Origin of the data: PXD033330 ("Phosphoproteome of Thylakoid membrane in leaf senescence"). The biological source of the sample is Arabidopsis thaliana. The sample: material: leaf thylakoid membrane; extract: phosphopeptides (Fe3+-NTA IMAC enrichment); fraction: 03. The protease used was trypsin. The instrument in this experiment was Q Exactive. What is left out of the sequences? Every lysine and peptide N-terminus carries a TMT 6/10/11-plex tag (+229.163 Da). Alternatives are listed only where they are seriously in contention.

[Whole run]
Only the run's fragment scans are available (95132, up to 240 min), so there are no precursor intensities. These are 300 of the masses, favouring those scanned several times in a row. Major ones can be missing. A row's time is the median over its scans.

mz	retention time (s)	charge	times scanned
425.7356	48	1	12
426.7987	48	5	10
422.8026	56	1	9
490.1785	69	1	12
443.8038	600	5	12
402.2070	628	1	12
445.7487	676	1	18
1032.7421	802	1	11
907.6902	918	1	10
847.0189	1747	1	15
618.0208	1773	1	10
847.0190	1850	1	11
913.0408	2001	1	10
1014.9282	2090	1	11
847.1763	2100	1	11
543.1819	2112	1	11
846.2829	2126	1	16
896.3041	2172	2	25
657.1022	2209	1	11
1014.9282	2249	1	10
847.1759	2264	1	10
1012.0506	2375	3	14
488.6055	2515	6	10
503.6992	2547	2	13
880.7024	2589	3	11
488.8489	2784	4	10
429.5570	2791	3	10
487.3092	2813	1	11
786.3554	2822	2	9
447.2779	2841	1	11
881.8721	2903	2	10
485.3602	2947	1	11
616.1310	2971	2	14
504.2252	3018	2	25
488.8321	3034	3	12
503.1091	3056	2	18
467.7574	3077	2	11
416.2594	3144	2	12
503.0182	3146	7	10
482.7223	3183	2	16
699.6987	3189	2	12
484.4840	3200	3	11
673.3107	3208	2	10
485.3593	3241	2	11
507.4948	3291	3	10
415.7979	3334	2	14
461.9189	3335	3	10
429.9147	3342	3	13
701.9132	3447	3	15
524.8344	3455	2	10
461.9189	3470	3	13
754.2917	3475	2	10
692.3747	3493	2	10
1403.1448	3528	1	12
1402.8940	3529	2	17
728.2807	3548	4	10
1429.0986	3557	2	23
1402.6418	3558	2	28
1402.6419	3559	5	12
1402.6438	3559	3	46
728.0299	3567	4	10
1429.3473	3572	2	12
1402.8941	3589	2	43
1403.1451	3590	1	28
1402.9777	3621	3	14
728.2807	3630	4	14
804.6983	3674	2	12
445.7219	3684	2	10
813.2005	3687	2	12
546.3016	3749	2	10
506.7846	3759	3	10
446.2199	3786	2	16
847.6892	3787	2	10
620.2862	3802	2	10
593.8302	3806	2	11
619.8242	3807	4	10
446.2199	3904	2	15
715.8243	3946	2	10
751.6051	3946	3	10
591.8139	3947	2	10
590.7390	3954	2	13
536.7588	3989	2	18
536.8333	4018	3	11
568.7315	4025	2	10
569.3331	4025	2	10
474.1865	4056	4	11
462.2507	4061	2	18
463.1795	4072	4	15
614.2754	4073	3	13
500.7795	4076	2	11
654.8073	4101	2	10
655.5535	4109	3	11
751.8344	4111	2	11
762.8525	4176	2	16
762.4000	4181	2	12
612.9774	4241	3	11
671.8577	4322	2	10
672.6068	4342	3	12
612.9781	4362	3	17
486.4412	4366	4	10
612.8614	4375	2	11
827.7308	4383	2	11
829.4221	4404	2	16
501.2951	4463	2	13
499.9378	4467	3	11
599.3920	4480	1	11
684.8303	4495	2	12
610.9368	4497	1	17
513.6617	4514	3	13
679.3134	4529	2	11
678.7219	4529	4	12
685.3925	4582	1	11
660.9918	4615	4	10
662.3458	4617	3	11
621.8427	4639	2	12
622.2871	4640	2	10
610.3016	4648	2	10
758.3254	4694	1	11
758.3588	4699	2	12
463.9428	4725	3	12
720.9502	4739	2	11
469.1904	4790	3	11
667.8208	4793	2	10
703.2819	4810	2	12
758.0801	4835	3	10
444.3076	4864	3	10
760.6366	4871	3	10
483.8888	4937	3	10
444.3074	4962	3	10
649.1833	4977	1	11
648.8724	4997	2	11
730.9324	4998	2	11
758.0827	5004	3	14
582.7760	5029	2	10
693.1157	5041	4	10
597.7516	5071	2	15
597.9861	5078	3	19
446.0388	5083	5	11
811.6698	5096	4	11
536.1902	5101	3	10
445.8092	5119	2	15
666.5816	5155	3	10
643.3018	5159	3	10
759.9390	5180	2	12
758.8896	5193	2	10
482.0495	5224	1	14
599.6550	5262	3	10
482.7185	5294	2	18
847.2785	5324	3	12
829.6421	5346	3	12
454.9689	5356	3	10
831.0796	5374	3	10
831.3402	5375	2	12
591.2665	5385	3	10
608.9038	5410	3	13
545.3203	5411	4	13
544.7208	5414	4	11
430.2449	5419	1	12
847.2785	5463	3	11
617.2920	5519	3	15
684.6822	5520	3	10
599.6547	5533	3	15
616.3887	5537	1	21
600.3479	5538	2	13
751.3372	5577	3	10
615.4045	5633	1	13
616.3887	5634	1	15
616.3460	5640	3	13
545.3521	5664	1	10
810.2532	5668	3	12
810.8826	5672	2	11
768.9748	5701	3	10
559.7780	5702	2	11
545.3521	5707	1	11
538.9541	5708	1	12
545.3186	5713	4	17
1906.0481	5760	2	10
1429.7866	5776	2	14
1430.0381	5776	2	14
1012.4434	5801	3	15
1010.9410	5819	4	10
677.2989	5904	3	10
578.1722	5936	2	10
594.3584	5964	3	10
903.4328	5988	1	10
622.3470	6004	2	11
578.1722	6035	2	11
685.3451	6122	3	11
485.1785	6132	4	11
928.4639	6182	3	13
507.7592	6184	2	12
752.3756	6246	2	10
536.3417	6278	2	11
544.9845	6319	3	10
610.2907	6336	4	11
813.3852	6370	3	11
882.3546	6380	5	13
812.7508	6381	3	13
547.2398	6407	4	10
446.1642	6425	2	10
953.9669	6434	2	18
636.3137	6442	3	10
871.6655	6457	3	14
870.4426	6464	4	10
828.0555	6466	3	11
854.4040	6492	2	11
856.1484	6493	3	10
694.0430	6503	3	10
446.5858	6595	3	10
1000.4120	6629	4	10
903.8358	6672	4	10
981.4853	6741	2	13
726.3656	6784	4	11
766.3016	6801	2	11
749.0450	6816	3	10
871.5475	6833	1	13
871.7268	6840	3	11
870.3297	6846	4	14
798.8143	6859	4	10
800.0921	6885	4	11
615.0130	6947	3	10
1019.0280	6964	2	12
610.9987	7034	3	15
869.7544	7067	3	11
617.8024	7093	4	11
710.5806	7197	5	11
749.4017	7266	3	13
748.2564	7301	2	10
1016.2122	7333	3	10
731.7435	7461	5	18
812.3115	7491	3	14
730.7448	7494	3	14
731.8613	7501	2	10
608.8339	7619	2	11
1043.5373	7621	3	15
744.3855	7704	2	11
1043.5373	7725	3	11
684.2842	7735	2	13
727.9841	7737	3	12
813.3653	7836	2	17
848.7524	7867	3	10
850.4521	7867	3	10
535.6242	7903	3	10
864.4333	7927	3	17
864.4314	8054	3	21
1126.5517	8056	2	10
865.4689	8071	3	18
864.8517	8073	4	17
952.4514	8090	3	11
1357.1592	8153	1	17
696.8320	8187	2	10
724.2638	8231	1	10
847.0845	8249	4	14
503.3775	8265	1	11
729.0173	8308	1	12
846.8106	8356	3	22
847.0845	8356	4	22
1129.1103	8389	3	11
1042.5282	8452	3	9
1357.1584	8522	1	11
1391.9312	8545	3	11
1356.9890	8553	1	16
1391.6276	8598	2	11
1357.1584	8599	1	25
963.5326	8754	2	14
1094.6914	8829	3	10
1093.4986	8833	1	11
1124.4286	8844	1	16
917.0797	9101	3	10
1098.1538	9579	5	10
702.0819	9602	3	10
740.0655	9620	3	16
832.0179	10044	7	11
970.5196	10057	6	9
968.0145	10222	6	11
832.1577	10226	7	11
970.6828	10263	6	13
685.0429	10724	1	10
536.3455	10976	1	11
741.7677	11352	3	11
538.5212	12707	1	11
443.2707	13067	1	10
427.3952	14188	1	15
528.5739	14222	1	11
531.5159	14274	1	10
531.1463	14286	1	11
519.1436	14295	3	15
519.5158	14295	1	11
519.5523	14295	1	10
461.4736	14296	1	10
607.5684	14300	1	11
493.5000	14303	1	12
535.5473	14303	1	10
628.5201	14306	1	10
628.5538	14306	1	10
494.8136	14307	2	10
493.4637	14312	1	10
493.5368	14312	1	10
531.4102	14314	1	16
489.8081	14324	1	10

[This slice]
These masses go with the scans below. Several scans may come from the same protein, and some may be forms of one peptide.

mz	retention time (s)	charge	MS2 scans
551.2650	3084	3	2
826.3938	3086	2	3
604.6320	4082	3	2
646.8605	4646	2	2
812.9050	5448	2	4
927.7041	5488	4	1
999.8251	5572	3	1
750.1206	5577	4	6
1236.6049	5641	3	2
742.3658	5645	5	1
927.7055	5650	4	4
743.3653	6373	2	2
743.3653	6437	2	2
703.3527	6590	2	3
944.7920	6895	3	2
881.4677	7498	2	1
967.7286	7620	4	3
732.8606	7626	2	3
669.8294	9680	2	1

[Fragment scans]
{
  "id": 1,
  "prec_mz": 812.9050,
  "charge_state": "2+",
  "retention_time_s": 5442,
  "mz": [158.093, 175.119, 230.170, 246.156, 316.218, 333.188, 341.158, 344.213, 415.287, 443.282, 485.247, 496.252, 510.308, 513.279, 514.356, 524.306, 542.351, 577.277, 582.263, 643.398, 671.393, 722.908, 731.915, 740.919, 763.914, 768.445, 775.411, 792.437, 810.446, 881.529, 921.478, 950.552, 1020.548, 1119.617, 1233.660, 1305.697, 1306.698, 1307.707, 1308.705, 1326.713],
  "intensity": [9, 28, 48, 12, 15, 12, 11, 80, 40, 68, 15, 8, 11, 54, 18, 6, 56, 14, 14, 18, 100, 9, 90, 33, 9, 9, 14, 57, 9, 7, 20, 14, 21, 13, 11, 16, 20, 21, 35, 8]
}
Possible sequences:
#1 NVVEPIS(ph)PM(ox)SAR [99%]
Interpreted peaks: 158.093 (y1-NH3); 175.119 (y1); 230.170 (cleaved tag); 246.156 (y2); 316.218 (a1); 333.188 (y3); 344.213 (b1); 415.287 (a2); 443.282 (b2); 513.279 (y5-CH4SO); 514.356 (a3); 542.351 (b3); 577.277 (y5); 643.398 (a4); 671.393 (b4); 763.914 (prec-H3PO4++); 768.445 (b5); 881.529 (b6); 950.552 (b7-H3PO4)

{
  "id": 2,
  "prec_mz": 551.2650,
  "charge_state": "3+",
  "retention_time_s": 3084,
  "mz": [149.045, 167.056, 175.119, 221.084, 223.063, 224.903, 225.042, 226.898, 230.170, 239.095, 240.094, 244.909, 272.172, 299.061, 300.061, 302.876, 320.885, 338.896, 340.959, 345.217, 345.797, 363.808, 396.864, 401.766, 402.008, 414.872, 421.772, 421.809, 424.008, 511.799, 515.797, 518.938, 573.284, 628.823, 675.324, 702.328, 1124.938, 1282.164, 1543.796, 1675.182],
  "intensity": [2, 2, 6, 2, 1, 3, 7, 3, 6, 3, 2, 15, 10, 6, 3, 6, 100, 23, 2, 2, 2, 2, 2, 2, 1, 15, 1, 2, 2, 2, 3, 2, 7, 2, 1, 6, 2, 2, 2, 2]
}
Possible sequences:
#1 NGGDEVQQRS(ph)PR [90%]
Interpreted peaks: 175.119 (y1); 230.170 (cleaved tag); 272.172 (y2); 573.284 (b4); 702.328 (b5)

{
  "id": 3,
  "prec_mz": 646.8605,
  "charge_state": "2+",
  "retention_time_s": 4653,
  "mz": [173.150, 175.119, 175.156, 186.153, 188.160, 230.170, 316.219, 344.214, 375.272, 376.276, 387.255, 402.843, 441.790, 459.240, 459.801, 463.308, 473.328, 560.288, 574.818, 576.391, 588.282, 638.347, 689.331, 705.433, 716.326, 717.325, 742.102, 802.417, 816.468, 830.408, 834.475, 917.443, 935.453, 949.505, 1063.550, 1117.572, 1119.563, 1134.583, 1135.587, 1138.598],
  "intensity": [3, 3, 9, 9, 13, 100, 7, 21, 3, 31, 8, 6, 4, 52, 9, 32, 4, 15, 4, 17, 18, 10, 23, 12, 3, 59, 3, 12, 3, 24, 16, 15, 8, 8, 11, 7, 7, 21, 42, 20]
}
Possible sequences:
#1 NDEELSK [99%]
Interpreted peaks: 230.170 (cleaved tag); 316.219 (a1); 344.214 (b1); 376.276 (y1); 459.240 (b2); 463.308 (y2); 560.288 (a3); 576.391 (y3); 588.282 (b3); 638.347 (prec-NH3++); 689.331 (a4); 705.433 (y4); 717.325 (b4); 802.417 (a5); 816.468 (y5-H2O); 830.408 (b5); 834.475 (y5); 917.443 (b6); 949.505 (y6)

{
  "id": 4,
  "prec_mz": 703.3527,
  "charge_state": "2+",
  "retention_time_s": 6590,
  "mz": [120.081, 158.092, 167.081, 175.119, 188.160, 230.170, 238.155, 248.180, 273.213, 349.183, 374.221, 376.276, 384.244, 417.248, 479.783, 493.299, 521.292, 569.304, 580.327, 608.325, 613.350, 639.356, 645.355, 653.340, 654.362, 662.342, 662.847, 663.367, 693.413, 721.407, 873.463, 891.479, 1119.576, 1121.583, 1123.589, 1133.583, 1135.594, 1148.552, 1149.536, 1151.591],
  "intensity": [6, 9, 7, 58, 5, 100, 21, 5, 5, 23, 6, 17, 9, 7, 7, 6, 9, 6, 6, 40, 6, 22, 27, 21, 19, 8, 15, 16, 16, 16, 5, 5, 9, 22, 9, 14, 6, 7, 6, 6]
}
Possible sequences:
#1 SGFSLST(ph)IER [65%]
#2 SGFSLS(ph)TIER [30%]
Interpreted peaks (top candidate): 120.081 (F immonium); 158.092 (y1-NH3); 175.119 (y1); 230.170 (cleaved tag); 374.221 (b2); 417.248 (y3); 493.299 (a3); 521.292 (b3); 580.327 (a4); 608.325 (b4); 654.362 (prec-H3PO4++); 693.413 (a5); 721.407 (b5); 891.479 (b7-H3PO4)

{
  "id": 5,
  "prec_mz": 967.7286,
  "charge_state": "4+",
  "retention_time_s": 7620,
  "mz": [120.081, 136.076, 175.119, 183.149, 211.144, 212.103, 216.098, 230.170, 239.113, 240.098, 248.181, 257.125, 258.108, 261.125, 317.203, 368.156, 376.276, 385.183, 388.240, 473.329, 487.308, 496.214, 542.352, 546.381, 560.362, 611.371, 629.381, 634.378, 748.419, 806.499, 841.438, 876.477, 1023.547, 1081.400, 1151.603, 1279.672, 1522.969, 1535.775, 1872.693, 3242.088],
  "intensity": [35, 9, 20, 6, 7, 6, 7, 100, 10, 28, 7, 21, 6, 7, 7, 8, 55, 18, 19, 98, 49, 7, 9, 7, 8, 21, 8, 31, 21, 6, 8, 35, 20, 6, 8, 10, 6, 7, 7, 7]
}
Possible sequences:
#1 SAVFNQFQQQQQQQQSM(ox)LSPINTSFS(ph)SPK [50%]
#2 SAVFNQFQQQQQQQQSM(ox)LSPINTSFSS(ph)PK [20%]
#3 SAVFNQFQQQQQQQQSM(ox)LS(ph)PINTSFSSPK [10%]
#4 SAVFNQFQQQQQQQQSM(ox)LSPINTS(ph)FSSPK [5%]
Interpreted peaks (top candidate): 120.081 (F immonium); 183.149 (int(PI-CO)); 211.144 (int(PI)); 216.098 (int(QS)); 230.170 (cleaved tag); 257.125 (int(QQ)); 261.125 (int(M(ox)L)); 317.203 (b1); 376.276 (y1); 385.183 (int(QQQ)); 388.240 (b2); 473.329 (y2); 487.308 (b3); 542.352 (y3-H2O); 560.362 (y3); 629.381 (y4-H3PO4); 634.378 (b4); 748.419 (b5); 876.477 (b6); 1023.547 (b7); 1151.603 (b8); 1279.672 (b9); 1535.775 (b11)

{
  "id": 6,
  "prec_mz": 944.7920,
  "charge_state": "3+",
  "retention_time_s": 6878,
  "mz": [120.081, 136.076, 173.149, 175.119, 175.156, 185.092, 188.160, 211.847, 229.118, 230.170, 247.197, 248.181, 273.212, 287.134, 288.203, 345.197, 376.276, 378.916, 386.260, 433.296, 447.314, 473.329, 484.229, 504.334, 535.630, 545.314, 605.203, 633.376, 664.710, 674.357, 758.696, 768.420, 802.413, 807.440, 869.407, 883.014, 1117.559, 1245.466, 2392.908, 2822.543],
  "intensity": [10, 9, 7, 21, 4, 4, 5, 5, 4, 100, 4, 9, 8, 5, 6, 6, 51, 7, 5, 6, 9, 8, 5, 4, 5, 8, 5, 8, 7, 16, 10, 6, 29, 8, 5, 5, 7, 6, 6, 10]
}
Possible sequences:
#1 DLSEQLDSVT(ph)LENGSQSSGEAK [45%]
#2 DLSEQLDSVTLENGS(ph)QSSGEAK [35%]
#3 something unlisted [20%]
Interpreted peaks (top candidate): 230.170 (cleaved tag); 345.197 (b1); 376.276 (y1); 447.314 (y2); 545.314 (b3); 633.376 (y4); 674.357 (b4); 802.413 (b5); 807.440 (y6); 1117.559 (b8)

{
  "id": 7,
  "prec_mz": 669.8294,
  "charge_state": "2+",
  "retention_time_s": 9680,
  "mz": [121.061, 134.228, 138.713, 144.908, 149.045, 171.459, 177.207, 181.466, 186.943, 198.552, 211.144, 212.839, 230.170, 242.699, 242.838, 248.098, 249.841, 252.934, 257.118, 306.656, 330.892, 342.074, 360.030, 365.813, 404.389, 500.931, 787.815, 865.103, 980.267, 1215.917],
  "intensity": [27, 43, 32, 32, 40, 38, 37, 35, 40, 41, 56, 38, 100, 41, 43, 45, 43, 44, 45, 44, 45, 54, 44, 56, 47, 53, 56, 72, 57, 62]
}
Possible sequences: unassigned

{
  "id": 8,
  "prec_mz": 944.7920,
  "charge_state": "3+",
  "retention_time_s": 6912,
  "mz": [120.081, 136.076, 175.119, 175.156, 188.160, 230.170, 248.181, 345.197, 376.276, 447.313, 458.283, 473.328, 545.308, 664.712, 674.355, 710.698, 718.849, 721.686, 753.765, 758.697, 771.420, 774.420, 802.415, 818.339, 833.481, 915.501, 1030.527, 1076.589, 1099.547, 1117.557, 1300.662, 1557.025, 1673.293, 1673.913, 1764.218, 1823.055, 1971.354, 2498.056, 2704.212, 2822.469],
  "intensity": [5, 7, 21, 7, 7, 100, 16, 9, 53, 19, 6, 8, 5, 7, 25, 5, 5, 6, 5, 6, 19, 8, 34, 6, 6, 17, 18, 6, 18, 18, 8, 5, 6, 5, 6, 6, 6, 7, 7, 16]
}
Possible sequences:
#1 DLSEQLDSVTLENGSQSS(ph)GEAK [35%]
#2 DLSEQLDSVTLENGSQS(ph)SGEAK [30%]
#3 DLSEQLDSVTLENGS(ph)QSSGEAK [15%]
#4 DLSEQLDSVT(ph)LENGSQSSGEAK [10%]
Interpreted peaks (top candidate): 230.170 (cleaved tag); 345.197 (b1); 376.276 (y1); 447.313 (y2); 458.283 (b2); 545.308 (b3); 674.355 (b4); 774.420 (a5); 802.415 (b5); 915.501 (b6); 1030.527 (b7); 1099.547 (b8-H2O); 1117.557 (b8)

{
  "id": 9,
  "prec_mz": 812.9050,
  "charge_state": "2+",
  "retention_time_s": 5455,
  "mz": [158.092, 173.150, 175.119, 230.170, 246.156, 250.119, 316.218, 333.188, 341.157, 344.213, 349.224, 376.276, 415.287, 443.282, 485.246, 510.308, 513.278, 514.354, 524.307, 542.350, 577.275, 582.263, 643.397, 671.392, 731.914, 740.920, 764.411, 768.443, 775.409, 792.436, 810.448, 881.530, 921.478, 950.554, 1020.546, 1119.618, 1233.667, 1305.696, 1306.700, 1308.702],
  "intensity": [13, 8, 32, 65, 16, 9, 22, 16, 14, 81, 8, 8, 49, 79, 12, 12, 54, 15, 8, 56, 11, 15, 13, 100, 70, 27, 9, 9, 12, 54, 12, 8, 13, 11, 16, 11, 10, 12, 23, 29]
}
The same precursor as scan 1 and at about the same time. The peaks in common include scan 1's b3, b4, b5, b6, y1, y2, y3 and y5.
Possible sequences:
#1 NVVEPIS(ph)PM(ox)SAR [99%]
Interpreted peaks: 158.092 (y1-NH3); 175.119 (y1); 230.170 (cleaved tag); 246.156 (y2); 316.218 (a1); 333.188 (y3); 344.213 (b1); 415.287 (a2); 443.282 (b2); 513.278 (y5-CH4SO); 514.354 (a3); 542.350 (b3); 577.275 (y5); 643.397 (a4); 671.392 (b4); 768.443 (b5); 881.530 (b6); 950.554 (b7-H3PO4)

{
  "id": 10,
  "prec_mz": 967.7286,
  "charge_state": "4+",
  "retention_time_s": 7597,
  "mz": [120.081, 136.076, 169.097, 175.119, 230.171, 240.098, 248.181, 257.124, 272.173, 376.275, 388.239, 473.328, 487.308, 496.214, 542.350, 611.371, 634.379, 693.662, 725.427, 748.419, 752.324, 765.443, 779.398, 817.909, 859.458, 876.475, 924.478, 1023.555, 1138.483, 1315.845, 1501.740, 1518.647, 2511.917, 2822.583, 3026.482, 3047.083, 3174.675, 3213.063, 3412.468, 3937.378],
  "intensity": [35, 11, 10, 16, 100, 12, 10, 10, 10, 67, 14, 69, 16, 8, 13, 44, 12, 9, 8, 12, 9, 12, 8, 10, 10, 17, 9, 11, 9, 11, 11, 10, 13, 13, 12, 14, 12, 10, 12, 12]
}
Possible sequences:
#1 SAVFNQFQQQQQQQQSM(ox)LSPINTSFSS(ph)PK [85%]
#2 something unlisted [15%]
Interpreted peaks: 120.081 (F immonium); 230.171 (cleaved tag); 376.275 (y1); 388.239 (b2); 473.328 (y2); 487.308 (b3); 542.350 (y3-H3PO4); 634.379 (b4); 748.419 (b5); 859.458 (b6-NH3); 876.475 (b6); 1023.555 (b7)

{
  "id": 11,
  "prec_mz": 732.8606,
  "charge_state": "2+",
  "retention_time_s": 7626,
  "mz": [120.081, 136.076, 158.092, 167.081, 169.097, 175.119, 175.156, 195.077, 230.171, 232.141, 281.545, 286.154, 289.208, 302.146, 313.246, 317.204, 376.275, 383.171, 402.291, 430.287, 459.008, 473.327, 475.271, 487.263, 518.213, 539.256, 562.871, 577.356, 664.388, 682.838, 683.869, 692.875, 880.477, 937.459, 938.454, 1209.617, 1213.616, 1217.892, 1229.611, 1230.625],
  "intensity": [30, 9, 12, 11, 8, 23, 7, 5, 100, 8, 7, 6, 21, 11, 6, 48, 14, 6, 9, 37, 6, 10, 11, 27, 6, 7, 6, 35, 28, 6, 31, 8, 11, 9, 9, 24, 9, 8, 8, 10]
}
Possible sequences:
#1 SIFSFS(ph)PASGR [99%]
Interpreted peaks: 120.081 (F immonium); 158.092 (y1-NH3); 169.097 (int(PA)); 175.119 (y1); 230.171 (cleaved tag); 232.141 (y2); 289.208 (a1); 302.146 (y3-NH3); 317.204 (b1); 402.291 (a2); 430.287 (b2); 487.263 (y5); 577.356 (b3); 664.388 (b4); 683.869 (prec-H3PO4++); 880.477 (b6-H3PO4); 937.459 (y9-H3PO4); 938.454 (y9-H3PO4 isotope)

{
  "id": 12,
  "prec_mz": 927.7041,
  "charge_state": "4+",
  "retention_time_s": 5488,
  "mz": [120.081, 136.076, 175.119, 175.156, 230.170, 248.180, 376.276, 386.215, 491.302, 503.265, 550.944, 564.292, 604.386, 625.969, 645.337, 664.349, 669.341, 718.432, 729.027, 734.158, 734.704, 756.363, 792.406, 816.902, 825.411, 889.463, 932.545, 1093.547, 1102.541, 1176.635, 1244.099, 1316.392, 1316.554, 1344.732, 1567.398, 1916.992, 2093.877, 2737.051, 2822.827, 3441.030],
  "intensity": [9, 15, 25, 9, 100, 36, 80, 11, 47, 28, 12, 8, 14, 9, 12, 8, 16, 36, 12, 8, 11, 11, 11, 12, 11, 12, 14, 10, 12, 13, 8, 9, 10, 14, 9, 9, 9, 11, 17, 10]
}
Possible sequences:
#1 SGEPS(ph)PRRDVAGGGDGVQM(ox)ANPAGSTGGVNLDK [90%]
Interpreted peaks: 230.170 (cleaved tag); 376.276 (y1); 491.302 (y2); 503.265 (b3); 604.386 (y3); 669.341 (b5-H3PO4); 718.432 (y4); 825.411 (b15-H3PO4++); 1176.635 (y10); 1344.732 (y12)

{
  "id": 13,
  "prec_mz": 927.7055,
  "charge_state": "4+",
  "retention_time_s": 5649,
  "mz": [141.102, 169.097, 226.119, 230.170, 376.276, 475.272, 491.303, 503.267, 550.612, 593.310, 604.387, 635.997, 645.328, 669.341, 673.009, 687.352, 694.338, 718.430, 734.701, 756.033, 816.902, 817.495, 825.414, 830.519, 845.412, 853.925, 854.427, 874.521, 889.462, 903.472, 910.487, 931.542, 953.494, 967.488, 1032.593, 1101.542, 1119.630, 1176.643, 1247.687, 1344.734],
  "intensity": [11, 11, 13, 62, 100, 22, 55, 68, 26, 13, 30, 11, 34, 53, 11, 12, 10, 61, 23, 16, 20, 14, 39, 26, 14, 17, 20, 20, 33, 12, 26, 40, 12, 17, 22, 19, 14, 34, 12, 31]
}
The same precursor as scan 12, but 3 min later. Shared peaks include scan 12's b3, y1, y2, y3, y4, y10 and y12.
Possible sequences:
#1 SGEPS(ph)PRRDVAGGGDGVQM(ox)ANPAGSTGGVNLDK [99%]
Interpreted peaks: 141.102 (int(PA-CO)); 169.097 (int(PA)); 226.119 (int(PAG)); 230.170 (cleaved tag); 376.276 (y1); 475.272 (a3); 491.303 (y2); 503.267 (b3); 604.387 (y3); 669.341 (b5-H3PO4); 718.430 (y4); 817.495 (y5); 825.414 (b15-H3PO4++); 853.925 (b16-H3PO4++); 854.427 (b16-H3PO4++ isotope); 874.521 (y6); 931.542 (y7); 967.488 (b18-H3PO4++); 1032.593 (y8); 1119.630 (y9); 1176.643 (y10); 1247.687 (y11); 1344.734 (y12)

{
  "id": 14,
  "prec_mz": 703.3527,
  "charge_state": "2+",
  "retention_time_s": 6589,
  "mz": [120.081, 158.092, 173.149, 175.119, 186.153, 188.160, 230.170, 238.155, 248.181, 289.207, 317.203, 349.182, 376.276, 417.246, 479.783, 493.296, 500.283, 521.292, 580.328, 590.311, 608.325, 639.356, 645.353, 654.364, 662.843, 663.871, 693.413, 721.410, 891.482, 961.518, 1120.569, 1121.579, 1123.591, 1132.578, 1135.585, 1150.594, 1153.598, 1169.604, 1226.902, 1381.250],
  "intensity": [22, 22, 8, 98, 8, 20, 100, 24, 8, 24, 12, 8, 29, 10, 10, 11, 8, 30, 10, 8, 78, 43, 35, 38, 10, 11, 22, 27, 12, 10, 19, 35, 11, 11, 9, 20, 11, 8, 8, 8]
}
Possible sequences:
#1 SGFSLST(ph)IER [95%]
Interpreted peaks: 120.081 (F immonium); 158.092 (y1-NH3); 175.119 (y1); 230.170 (cleaved tag); 289.207 (a1); 317.203 (b1); 417.246 (y3); 493.296 (a3); 500.283 (y4-H3PO4); 521.292 (b3); 580.328 (a4); 590.311 (b4-H2O); 608.325 (b4); 654.364 (prec-H3PO4++); 693.413 (a5); 721.410 (b5); 891.482 (b7-H3PO4)

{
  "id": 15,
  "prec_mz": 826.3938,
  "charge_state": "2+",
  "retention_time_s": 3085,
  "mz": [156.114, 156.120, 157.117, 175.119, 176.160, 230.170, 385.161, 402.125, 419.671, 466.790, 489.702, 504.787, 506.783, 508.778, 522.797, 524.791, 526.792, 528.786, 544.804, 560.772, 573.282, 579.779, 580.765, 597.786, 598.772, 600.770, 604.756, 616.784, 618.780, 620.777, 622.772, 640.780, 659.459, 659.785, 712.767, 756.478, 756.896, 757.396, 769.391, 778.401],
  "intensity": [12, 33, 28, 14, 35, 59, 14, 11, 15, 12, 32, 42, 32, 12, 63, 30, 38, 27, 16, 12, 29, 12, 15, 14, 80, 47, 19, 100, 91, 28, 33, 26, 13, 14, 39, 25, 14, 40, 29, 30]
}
Possible sequences:
#1 NGGDEVQQRS(ph)PR [60%]
#2 something unlisted [40%]
Interpreted peaks: 175.119 (y1); 230.170 (cleaved tag); 573.282 (b4)

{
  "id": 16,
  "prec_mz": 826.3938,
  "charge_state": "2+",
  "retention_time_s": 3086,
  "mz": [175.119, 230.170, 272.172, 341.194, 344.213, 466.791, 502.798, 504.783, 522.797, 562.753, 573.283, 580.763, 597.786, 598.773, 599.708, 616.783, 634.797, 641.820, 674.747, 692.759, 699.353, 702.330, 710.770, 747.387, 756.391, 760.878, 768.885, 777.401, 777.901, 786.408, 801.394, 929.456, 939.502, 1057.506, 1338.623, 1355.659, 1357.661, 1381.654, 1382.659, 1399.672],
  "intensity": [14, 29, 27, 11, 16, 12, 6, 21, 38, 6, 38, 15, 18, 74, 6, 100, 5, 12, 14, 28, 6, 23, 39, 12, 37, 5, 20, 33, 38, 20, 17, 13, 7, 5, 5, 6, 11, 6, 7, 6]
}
Same neutral mass as scan 2, at another charge and at about the same time. The peaks in common include scan 2's b4, b5, y1 and y2.
Possible sequences:
#1 NGGDEVQQRS(ph)PR [99%]
Interpreted peaks: 175.119 (y1); 230.170 (cleaved tag); 272.172 (y2); 341.194 (y3-H3PO4); 344.213 (b1); 573.283 (b4); 641.820 (b10-H3PO4++); 702.330 (b5); 777.401 (prec-H3PO4++); 777.901 (prec-H3PO4++ isotope); 801.394 (b6); 929.456 (b7); 1057.506 (b8)

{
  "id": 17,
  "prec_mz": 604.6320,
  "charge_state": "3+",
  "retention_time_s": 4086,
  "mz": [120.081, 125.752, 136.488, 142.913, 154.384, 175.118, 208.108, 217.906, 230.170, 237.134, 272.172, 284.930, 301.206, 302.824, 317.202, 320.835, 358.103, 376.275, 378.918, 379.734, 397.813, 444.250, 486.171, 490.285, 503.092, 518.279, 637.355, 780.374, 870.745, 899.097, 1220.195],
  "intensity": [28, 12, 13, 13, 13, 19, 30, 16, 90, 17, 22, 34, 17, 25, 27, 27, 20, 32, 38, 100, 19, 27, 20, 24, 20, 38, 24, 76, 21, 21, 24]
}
Possible sequences:
#1 SSNFDSS(ph)PPRRPR [60%]
#2 SSNFDS(ph)SPPRRPR [25%]
#3 something unlisted [15%]
Interpreted peaks (top candidate): 120.081 (F immonium); 175.118 (y1); 230.170 (cleaved tag); 272.172 (y2); 317.202 (b1); 490.285 (a3); 518.279 (b3); 780.374 (b5)

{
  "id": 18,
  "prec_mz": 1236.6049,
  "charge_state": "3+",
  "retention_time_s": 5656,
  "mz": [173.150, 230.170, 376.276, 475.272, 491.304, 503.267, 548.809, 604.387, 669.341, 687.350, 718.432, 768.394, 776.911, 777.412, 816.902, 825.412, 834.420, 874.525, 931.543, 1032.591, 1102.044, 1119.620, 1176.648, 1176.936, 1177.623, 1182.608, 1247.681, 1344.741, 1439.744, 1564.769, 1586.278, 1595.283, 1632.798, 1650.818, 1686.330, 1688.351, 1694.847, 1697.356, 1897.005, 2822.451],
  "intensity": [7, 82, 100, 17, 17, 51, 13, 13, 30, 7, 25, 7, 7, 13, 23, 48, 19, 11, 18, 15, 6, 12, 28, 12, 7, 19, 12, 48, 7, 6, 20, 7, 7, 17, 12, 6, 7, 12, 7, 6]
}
The same neutral mass as scan 13, in a different charge state and at about the same time. Shared peaks include that scan's y4, y6, y7, y8, y9, y10, y11 and y12.
Possible sequences:
#1 SGEPS(ph)PRRDVAGGGDGVQM(ox)ANPAGSTGGVNLDK [50%]
#2 SGEPSPRRDVAGGGDGVQM(ox)ANPAGS(ph)TGGVNLDK [35%]
Interpreted peaks (top candidate): 230.170 (cleaved tag); 376.276 (y1); 475.272 (a3); 491.304 (y2); 503.267 (b3); 604.387 (y3); 669.341 (b5-H3PO4); 718.432 (y4); 816.902 (b14++); 825.412 (b15-H3PO4++); 874.525 (y6); 931.543 (y7); 1032.591 (y8); 1119.620 (y9); 1176.648 (y10); 1247.681 (y11); 1344.741 (y12); 1897.005 (y18-CH4SO)

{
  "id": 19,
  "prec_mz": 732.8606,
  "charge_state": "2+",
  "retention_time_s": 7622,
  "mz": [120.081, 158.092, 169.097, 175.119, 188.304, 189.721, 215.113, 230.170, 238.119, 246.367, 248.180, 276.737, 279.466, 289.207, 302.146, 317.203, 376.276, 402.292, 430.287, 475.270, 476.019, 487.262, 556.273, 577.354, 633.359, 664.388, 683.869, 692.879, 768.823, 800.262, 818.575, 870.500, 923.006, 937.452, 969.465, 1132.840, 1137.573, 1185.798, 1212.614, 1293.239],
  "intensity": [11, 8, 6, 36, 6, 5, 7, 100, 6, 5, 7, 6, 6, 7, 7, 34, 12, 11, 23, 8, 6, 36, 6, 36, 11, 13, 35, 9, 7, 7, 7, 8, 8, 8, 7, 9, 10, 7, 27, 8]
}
The same precursor as scan 11 and at about the same time. Shared peaks include scan 11's b1, b2, b3, b4, y1 and y5.
Possible sequences:
#1 SIFSFS(ph)PASGR [99%]
Interpreted peaks: 120.081 (F immonium); 158.092 (y1-NH3); 169.097 (int(PA)); 175.119 (y1); 215.113 (y2-NH3); 230.170 (cleaved tag); 289.207 (a1); 302.146 (y3-NH3); 317.203 (b1); 402.292 (a2); 430.287 (b2); 487.262 (y5); 577.354 (b3); 664.388 (b4); 683.869 (prec-H3PO4++); 937.452 (y9-H3PO4)

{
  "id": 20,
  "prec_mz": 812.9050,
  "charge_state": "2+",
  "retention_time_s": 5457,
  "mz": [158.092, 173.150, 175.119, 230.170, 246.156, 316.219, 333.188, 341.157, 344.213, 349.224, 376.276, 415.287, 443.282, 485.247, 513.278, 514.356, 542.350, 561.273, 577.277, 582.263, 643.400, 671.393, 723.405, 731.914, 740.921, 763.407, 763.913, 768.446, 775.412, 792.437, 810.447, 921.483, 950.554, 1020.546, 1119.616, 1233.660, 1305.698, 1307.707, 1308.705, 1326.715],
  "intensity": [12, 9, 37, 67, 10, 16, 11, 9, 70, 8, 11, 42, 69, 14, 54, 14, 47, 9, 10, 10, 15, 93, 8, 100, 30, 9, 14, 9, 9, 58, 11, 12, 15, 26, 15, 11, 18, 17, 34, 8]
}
Same precursor as scan 1 and at about the same time. Recurring here: that scan's b2, b3, b4, b5, y1, y2, y3 and y5.
Possible sequences:
#1 NVVEPIS(ph)PM(ox)SAR [99%]
Interpreted peaks: 158.092 (y1-NH3); 175.119 (y1); 230.170 (cleaved tag); 246.156 (y2); 316.219 (a1); 333.188 (y3); 344.213 (b1); 415.287 (a2); 443.282 (b2); 513.278 (y5-CH4SO); 514.356 (a3); 542.350 (b3); 577.277 (y5); 643.400 (a4); 671.393 (b4); 763.913 (prec-H3PO4++); 768.446 (b5); 950.554 (b7-H3PO4)

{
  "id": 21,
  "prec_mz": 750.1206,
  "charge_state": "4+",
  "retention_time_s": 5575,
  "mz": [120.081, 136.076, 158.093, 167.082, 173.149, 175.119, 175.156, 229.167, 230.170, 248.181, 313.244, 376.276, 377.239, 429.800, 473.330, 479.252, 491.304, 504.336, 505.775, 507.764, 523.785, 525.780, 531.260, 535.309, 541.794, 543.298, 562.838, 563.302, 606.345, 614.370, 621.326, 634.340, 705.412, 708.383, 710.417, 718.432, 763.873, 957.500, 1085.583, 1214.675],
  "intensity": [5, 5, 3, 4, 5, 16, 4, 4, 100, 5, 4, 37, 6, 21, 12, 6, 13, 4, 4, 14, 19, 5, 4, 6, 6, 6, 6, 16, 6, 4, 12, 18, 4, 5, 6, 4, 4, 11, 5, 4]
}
Possible sequences:
#1 RDVAGGGDGVQM(ox)ANPAGS(ph)TGGVNLDK [30%]
#2 RDVAGGGDGVQM(ox)ANPAGST(ph)GGVNLDK [25%]
#3 something unlisted [45%]
Interpreted peaks (top candidate): 230.170 (cleaved tag); 376.276 (y1); 479.252 (b8++); 491.304 (y2); 507.764 (b9++); 621.326 (b11++); 710.417 (b5-H2O); 718.432 (y4); 957.500 (b8)

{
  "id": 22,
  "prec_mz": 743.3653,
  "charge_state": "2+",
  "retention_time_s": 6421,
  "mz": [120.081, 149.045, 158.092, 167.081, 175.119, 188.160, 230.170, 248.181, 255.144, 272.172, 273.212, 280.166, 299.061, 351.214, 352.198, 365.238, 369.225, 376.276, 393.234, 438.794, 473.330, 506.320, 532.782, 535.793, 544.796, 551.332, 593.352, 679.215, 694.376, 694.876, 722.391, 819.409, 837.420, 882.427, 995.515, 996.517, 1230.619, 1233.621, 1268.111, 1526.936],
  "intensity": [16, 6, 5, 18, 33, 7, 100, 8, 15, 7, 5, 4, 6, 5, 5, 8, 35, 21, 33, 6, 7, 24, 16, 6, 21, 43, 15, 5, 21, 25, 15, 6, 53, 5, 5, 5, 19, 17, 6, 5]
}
Possible sequences:
#1 YLSEDLS(ph)PPR [99%]
Interpreted peaks: 158.092 (y1-NH3); 175.119 (y1); 230.170 (cleaved tag); 255.144 (y2-NH3); 272.172 (y2); 351.214 (y3-H2O); 352.198 (y3-NH3); 365.238 (a1); 369.225 (y3); 393.234 (b1); 506.320 (b2); 551.332 (y5-H3PO4); 593.352 (b3); 694.376 (prec-H3PO4++); 694.876 (prec-H3PO4++ isotope); 722.391 (b4); 819.409 (b5-H2O); 837.420 (b5); 882.427 (y8-H3PO4); 995.515 (y9-H3PO4); 996.517 (y9-H3PO4 isotope)

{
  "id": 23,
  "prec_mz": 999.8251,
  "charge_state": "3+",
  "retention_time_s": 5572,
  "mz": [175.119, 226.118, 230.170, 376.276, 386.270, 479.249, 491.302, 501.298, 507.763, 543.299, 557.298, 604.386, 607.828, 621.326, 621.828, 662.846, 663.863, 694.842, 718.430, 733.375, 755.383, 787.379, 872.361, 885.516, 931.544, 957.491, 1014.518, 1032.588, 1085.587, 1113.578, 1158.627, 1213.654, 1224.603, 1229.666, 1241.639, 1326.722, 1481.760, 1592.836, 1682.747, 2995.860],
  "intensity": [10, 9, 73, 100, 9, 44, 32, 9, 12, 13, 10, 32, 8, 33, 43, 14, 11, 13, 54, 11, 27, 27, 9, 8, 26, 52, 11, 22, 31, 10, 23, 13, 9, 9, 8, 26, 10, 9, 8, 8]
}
Relative to scan 12, this peptide measures about 710.33 Da lighter. Recurring here: scan 12's y1, y2, y3 and y4.
Possible sequences:
#1 RDVAGGGDGVQM(ox)ANPAGS(ph)TGGVNLDK [95%]
Interpreted peaks: 226.118 (int(PAG)); 230.170 (cleaved tag); 376.276 (y1); 386.270 (b1); 479.249 (b8++); 491.302 (y2); 501.298 (b2); 507.763 (b9++); 557.298 (b10++); 604.386 (y3); 621.326 (b11++); 621.828 (b11++ isotope); 663.863 (y12-H3PO4++); 694.842 (b12++); 718.430 (y4); 787.379 (b14++); 931.544 (y7); 957.491 (b8); 1014.518 (b9); 1032.588 (y8); 1085.587 (a10); 1113.578 (b10); 1158.627 (y10-H3PO4); 1213.654 (a11); 1224.603 (b11-NH3); 1229.666 (y11-H3PO4); 1241.639 (b11); 1326.722 (y12-H3PO4)

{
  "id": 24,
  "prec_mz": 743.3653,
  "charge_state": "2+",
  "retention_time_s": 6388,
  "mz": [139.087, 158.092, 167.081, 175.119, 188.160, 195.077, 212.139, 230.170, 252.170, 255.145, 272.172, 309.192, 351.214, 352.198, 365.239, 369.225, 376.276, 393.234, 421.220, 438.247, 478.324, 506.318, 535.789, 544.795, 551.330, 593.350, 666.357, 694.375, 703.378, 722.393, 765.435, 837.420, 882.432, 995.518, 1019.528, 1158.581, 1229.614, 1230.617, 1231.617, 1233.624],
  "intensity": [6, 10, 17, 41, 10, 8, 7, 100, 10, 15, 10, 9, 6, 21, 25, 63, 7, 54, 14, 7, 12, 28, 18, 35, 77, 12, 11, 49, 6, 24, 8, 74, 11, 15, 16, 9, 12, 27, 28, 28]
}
The same precursor as scan 22. Recurring here: scan 22's b1, b2, b3, b4, b5, y1, y2 and y3.
Possible sequences:
#1 YLSEDLS(ph)PPR [99%]
Interpreted peaks: 158.092 (y1-NH3); 175.119 (y1); 230.170 (cleaved tag); 255.145 (y2-NH3); 272.172 (y2); 351.214 (y3-H2O); 352.198 (y3-NH3); 365.239 (a1); 369.225 (y3); 393.234 (b1); 438.247 (y4-H3PO4); 478.324 (a2); 506.318 (b2); 551.330 (y5-H3PO4); 593.350 (b3); 666.357 (y6-H3PO4); 694.375 (prec-H3PO4++); 722.393 (b4); 837.420 (b5); 882.432 (y8-H3PO4); 995.518 (y9-H3PO4); 1019.528 (b7-H3PO4)

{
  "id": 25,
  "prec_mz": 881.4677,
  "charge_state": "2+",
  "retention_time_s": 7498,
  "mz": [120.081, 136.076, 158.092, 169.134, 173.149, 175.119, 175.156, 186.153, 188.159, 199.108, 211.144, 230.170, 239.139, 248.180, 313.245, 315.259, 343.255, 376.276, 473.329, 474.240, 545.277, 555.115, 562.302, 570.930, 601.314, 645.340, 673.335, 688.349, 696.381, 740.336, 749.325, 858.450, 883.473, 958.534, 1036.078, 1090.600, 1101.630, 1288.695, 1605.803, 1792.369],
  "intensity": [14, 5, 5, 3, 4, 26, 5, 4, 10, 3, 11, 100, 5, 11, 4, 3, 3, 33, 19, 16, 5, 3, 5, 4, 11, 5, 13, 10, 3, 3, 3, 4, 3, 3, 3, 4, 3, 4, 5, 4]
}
Possible sequences:
#1 EDAQPLVFEVTER [90%]
Interpreted peaks: 120.081 (F immonium); 158.092 (y1-NH3); 175.119 (y1); 230.170 (cleaved tag); 474.240 (b2); 545.277 (b3); 645.340 (a4); 673.335 (b4); 883.473 (b6); 1288.695 (y11)

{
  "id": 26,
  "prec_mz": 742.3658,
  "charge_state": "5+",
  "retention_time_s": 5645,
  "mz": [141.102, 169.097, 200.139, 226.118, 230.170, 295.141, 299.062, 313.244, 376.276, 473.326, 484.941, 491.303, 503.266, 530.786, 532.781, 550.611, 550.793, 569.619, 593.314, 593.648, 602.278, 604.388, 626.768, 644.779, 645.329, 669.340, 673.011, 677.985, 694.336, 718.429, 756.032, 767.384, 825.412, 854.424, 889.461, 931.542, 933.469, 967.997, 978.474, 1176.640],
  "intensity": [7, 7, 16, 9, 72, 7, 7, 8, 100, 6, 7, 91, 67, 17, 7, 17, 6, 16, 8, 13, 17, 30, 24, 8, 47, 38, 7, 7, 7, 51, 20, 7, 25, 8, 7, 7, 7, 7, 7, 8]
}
The same neutral mass as scan 13, in a different charge state and at about the same time. Recurring here: scan 13's b3, y1, y2, y3, y4, y7 and y10.
Possible sequences:
#1 SGEPS(ph)PRRDVAGGGDGVQM(ox)ANPAGSTGGVNLDK [90%]
Interpreted peaks: 141.102 (int(PA-CO)); 169.097 (int(PA)); 226.118 (int(PAG)); 230.170 (cleaved tag); 376.276 (y1); 491.303 (y2); 503.266 (b3); 602.278 (b16+++); 604.388 (y3); 669.340 (b5-H3PO4); 677.985 (b18+++); 718.429 (y4); 825.412 (b15-H3PO4++); 931.542 (y7); 1176.640 (y10)

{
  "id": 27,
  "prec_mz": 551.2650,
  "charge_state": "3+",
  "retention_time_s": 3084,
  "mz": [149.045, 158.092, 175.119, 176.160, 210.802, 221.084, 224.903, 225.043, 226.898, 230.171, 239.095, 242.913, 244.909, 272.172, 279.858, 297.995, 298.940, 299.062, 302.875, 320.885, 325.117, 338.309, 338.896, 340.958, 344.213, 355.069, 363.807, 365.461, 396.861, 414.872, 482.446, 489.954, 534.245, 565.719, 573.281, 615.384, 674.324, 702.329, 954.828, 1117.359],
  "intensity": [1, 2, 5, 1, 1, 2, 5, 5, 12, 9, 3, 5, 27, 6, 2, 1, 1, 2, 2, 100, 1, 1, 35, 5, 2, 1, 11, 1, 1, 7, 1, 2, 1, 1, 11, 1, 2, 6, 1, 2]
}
Same precursor as scan 2 and at about the same time. Shared peaks include scan 2's b4, b5, y1 and y2.
Possible sequences:
#1 NGGDEVQQRS(ph)PR [90%]
Interpreted peaks: 158.092 (y1-NH3); 175.119 (y1); 230.171 (cleaved tag); 272.172 (y2); 344.213 (b1); 573.281 (b4); 702.329 (b5)

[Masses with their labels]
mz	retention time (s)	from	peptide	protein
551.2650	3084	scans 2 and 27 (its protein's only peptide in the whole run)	NGGDEVQQRS(ph)PR	SRL1 (rests on one peptide)
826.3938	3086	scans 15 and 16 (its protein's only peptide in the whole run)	NGGDEVQQRS(ph)PR	SRL1 (rests on one peptide)
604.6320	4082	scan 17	SSNFDSS(ph)PPRRPR (site uncertain)	BUD13
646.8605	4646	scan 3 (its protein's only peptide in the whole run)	NDEELSK	RAT5 (or a close relative) (rests on one peptide)
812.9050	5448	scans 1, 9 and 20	NVVEPIS(ph)PM(ox)SAR	At2g41900
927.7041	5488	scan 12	SGEPS(ph)PRRDVAGGGDGVQM(ox)ANPAGSTGGVNLDK	SYP121
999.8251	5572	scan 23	RDVAGGGDGVQM(ox)ANPAGS(ph)TGGVNLDK	SYP121
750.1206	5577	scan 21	RDVAGGGDGVQM(ox)ANPAGS(ph)TGGVNLDK (only a guess)	SYP121, if the peptide is right
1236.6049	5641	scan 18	SGEPS(ph)PRRDVAGGGDGVQM(ox)ANPAGSTGGVNLDK (site uncertain)	SYP121
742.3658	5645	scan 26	SGEPS(ph)PRRDVAGGGDGVQM(ox)ANPAGSTGGVNLDK	SYP121
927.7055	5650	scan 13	SGEPS(ph)PRRDVAGGGDGVQM(ox)ANPAGSTGGVNLDK	SYP121
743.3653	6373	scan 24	YLSEDLS(ph)PPR	BUD13
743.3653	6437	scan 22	YLSEDLS(ph)PPR	BUD13
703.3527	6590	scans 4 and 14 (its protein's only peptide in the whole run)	SGFSLST(ph)IER	RIQ1 (rests on one peptide)
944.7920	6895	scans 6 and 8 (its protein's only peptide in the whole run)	DLSEQLDSVT(ph)LENGSQSSGEAK (only a guess)	TAF2, if the peptide is right (rests on one peptide)
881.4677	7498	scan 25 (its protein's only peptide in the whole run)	EDAQPLVFEVTER	TIC55 (rests on one peptide)
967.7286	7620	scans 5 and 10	SAVFNQFQQQQQQQQSM(ox)LSPINTSFSS(ph)PK	At2g41900
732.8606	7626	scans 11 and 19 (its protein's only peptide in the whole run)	SIFSFS(ph)PASGR	At1g76070 (rests on one peptide)
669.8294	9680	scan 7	unknown	-

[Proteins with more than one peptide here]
- Scans 1, 5, 9, 10 and 20: 2 peptides of Zinc finger CCCH domain-containing protein 30 (At2g41900, P93755). These scans cover residues 515-543 and 560-571 of its 716 residues.
- Scans 12, 13, 18, 23 and 26: 2 peptides of Syntaxin-121 (SYP121, Q9ZSD4). These scans cover residues 14-46 of its 346 residues. Scan 21 may belong here too.
- Scans 17, 22 and 24: 2 peptides of At1g31870 (BUD13, Q9C6S8). These scans cover residues 198-207 and 321-333 of its 561 residues.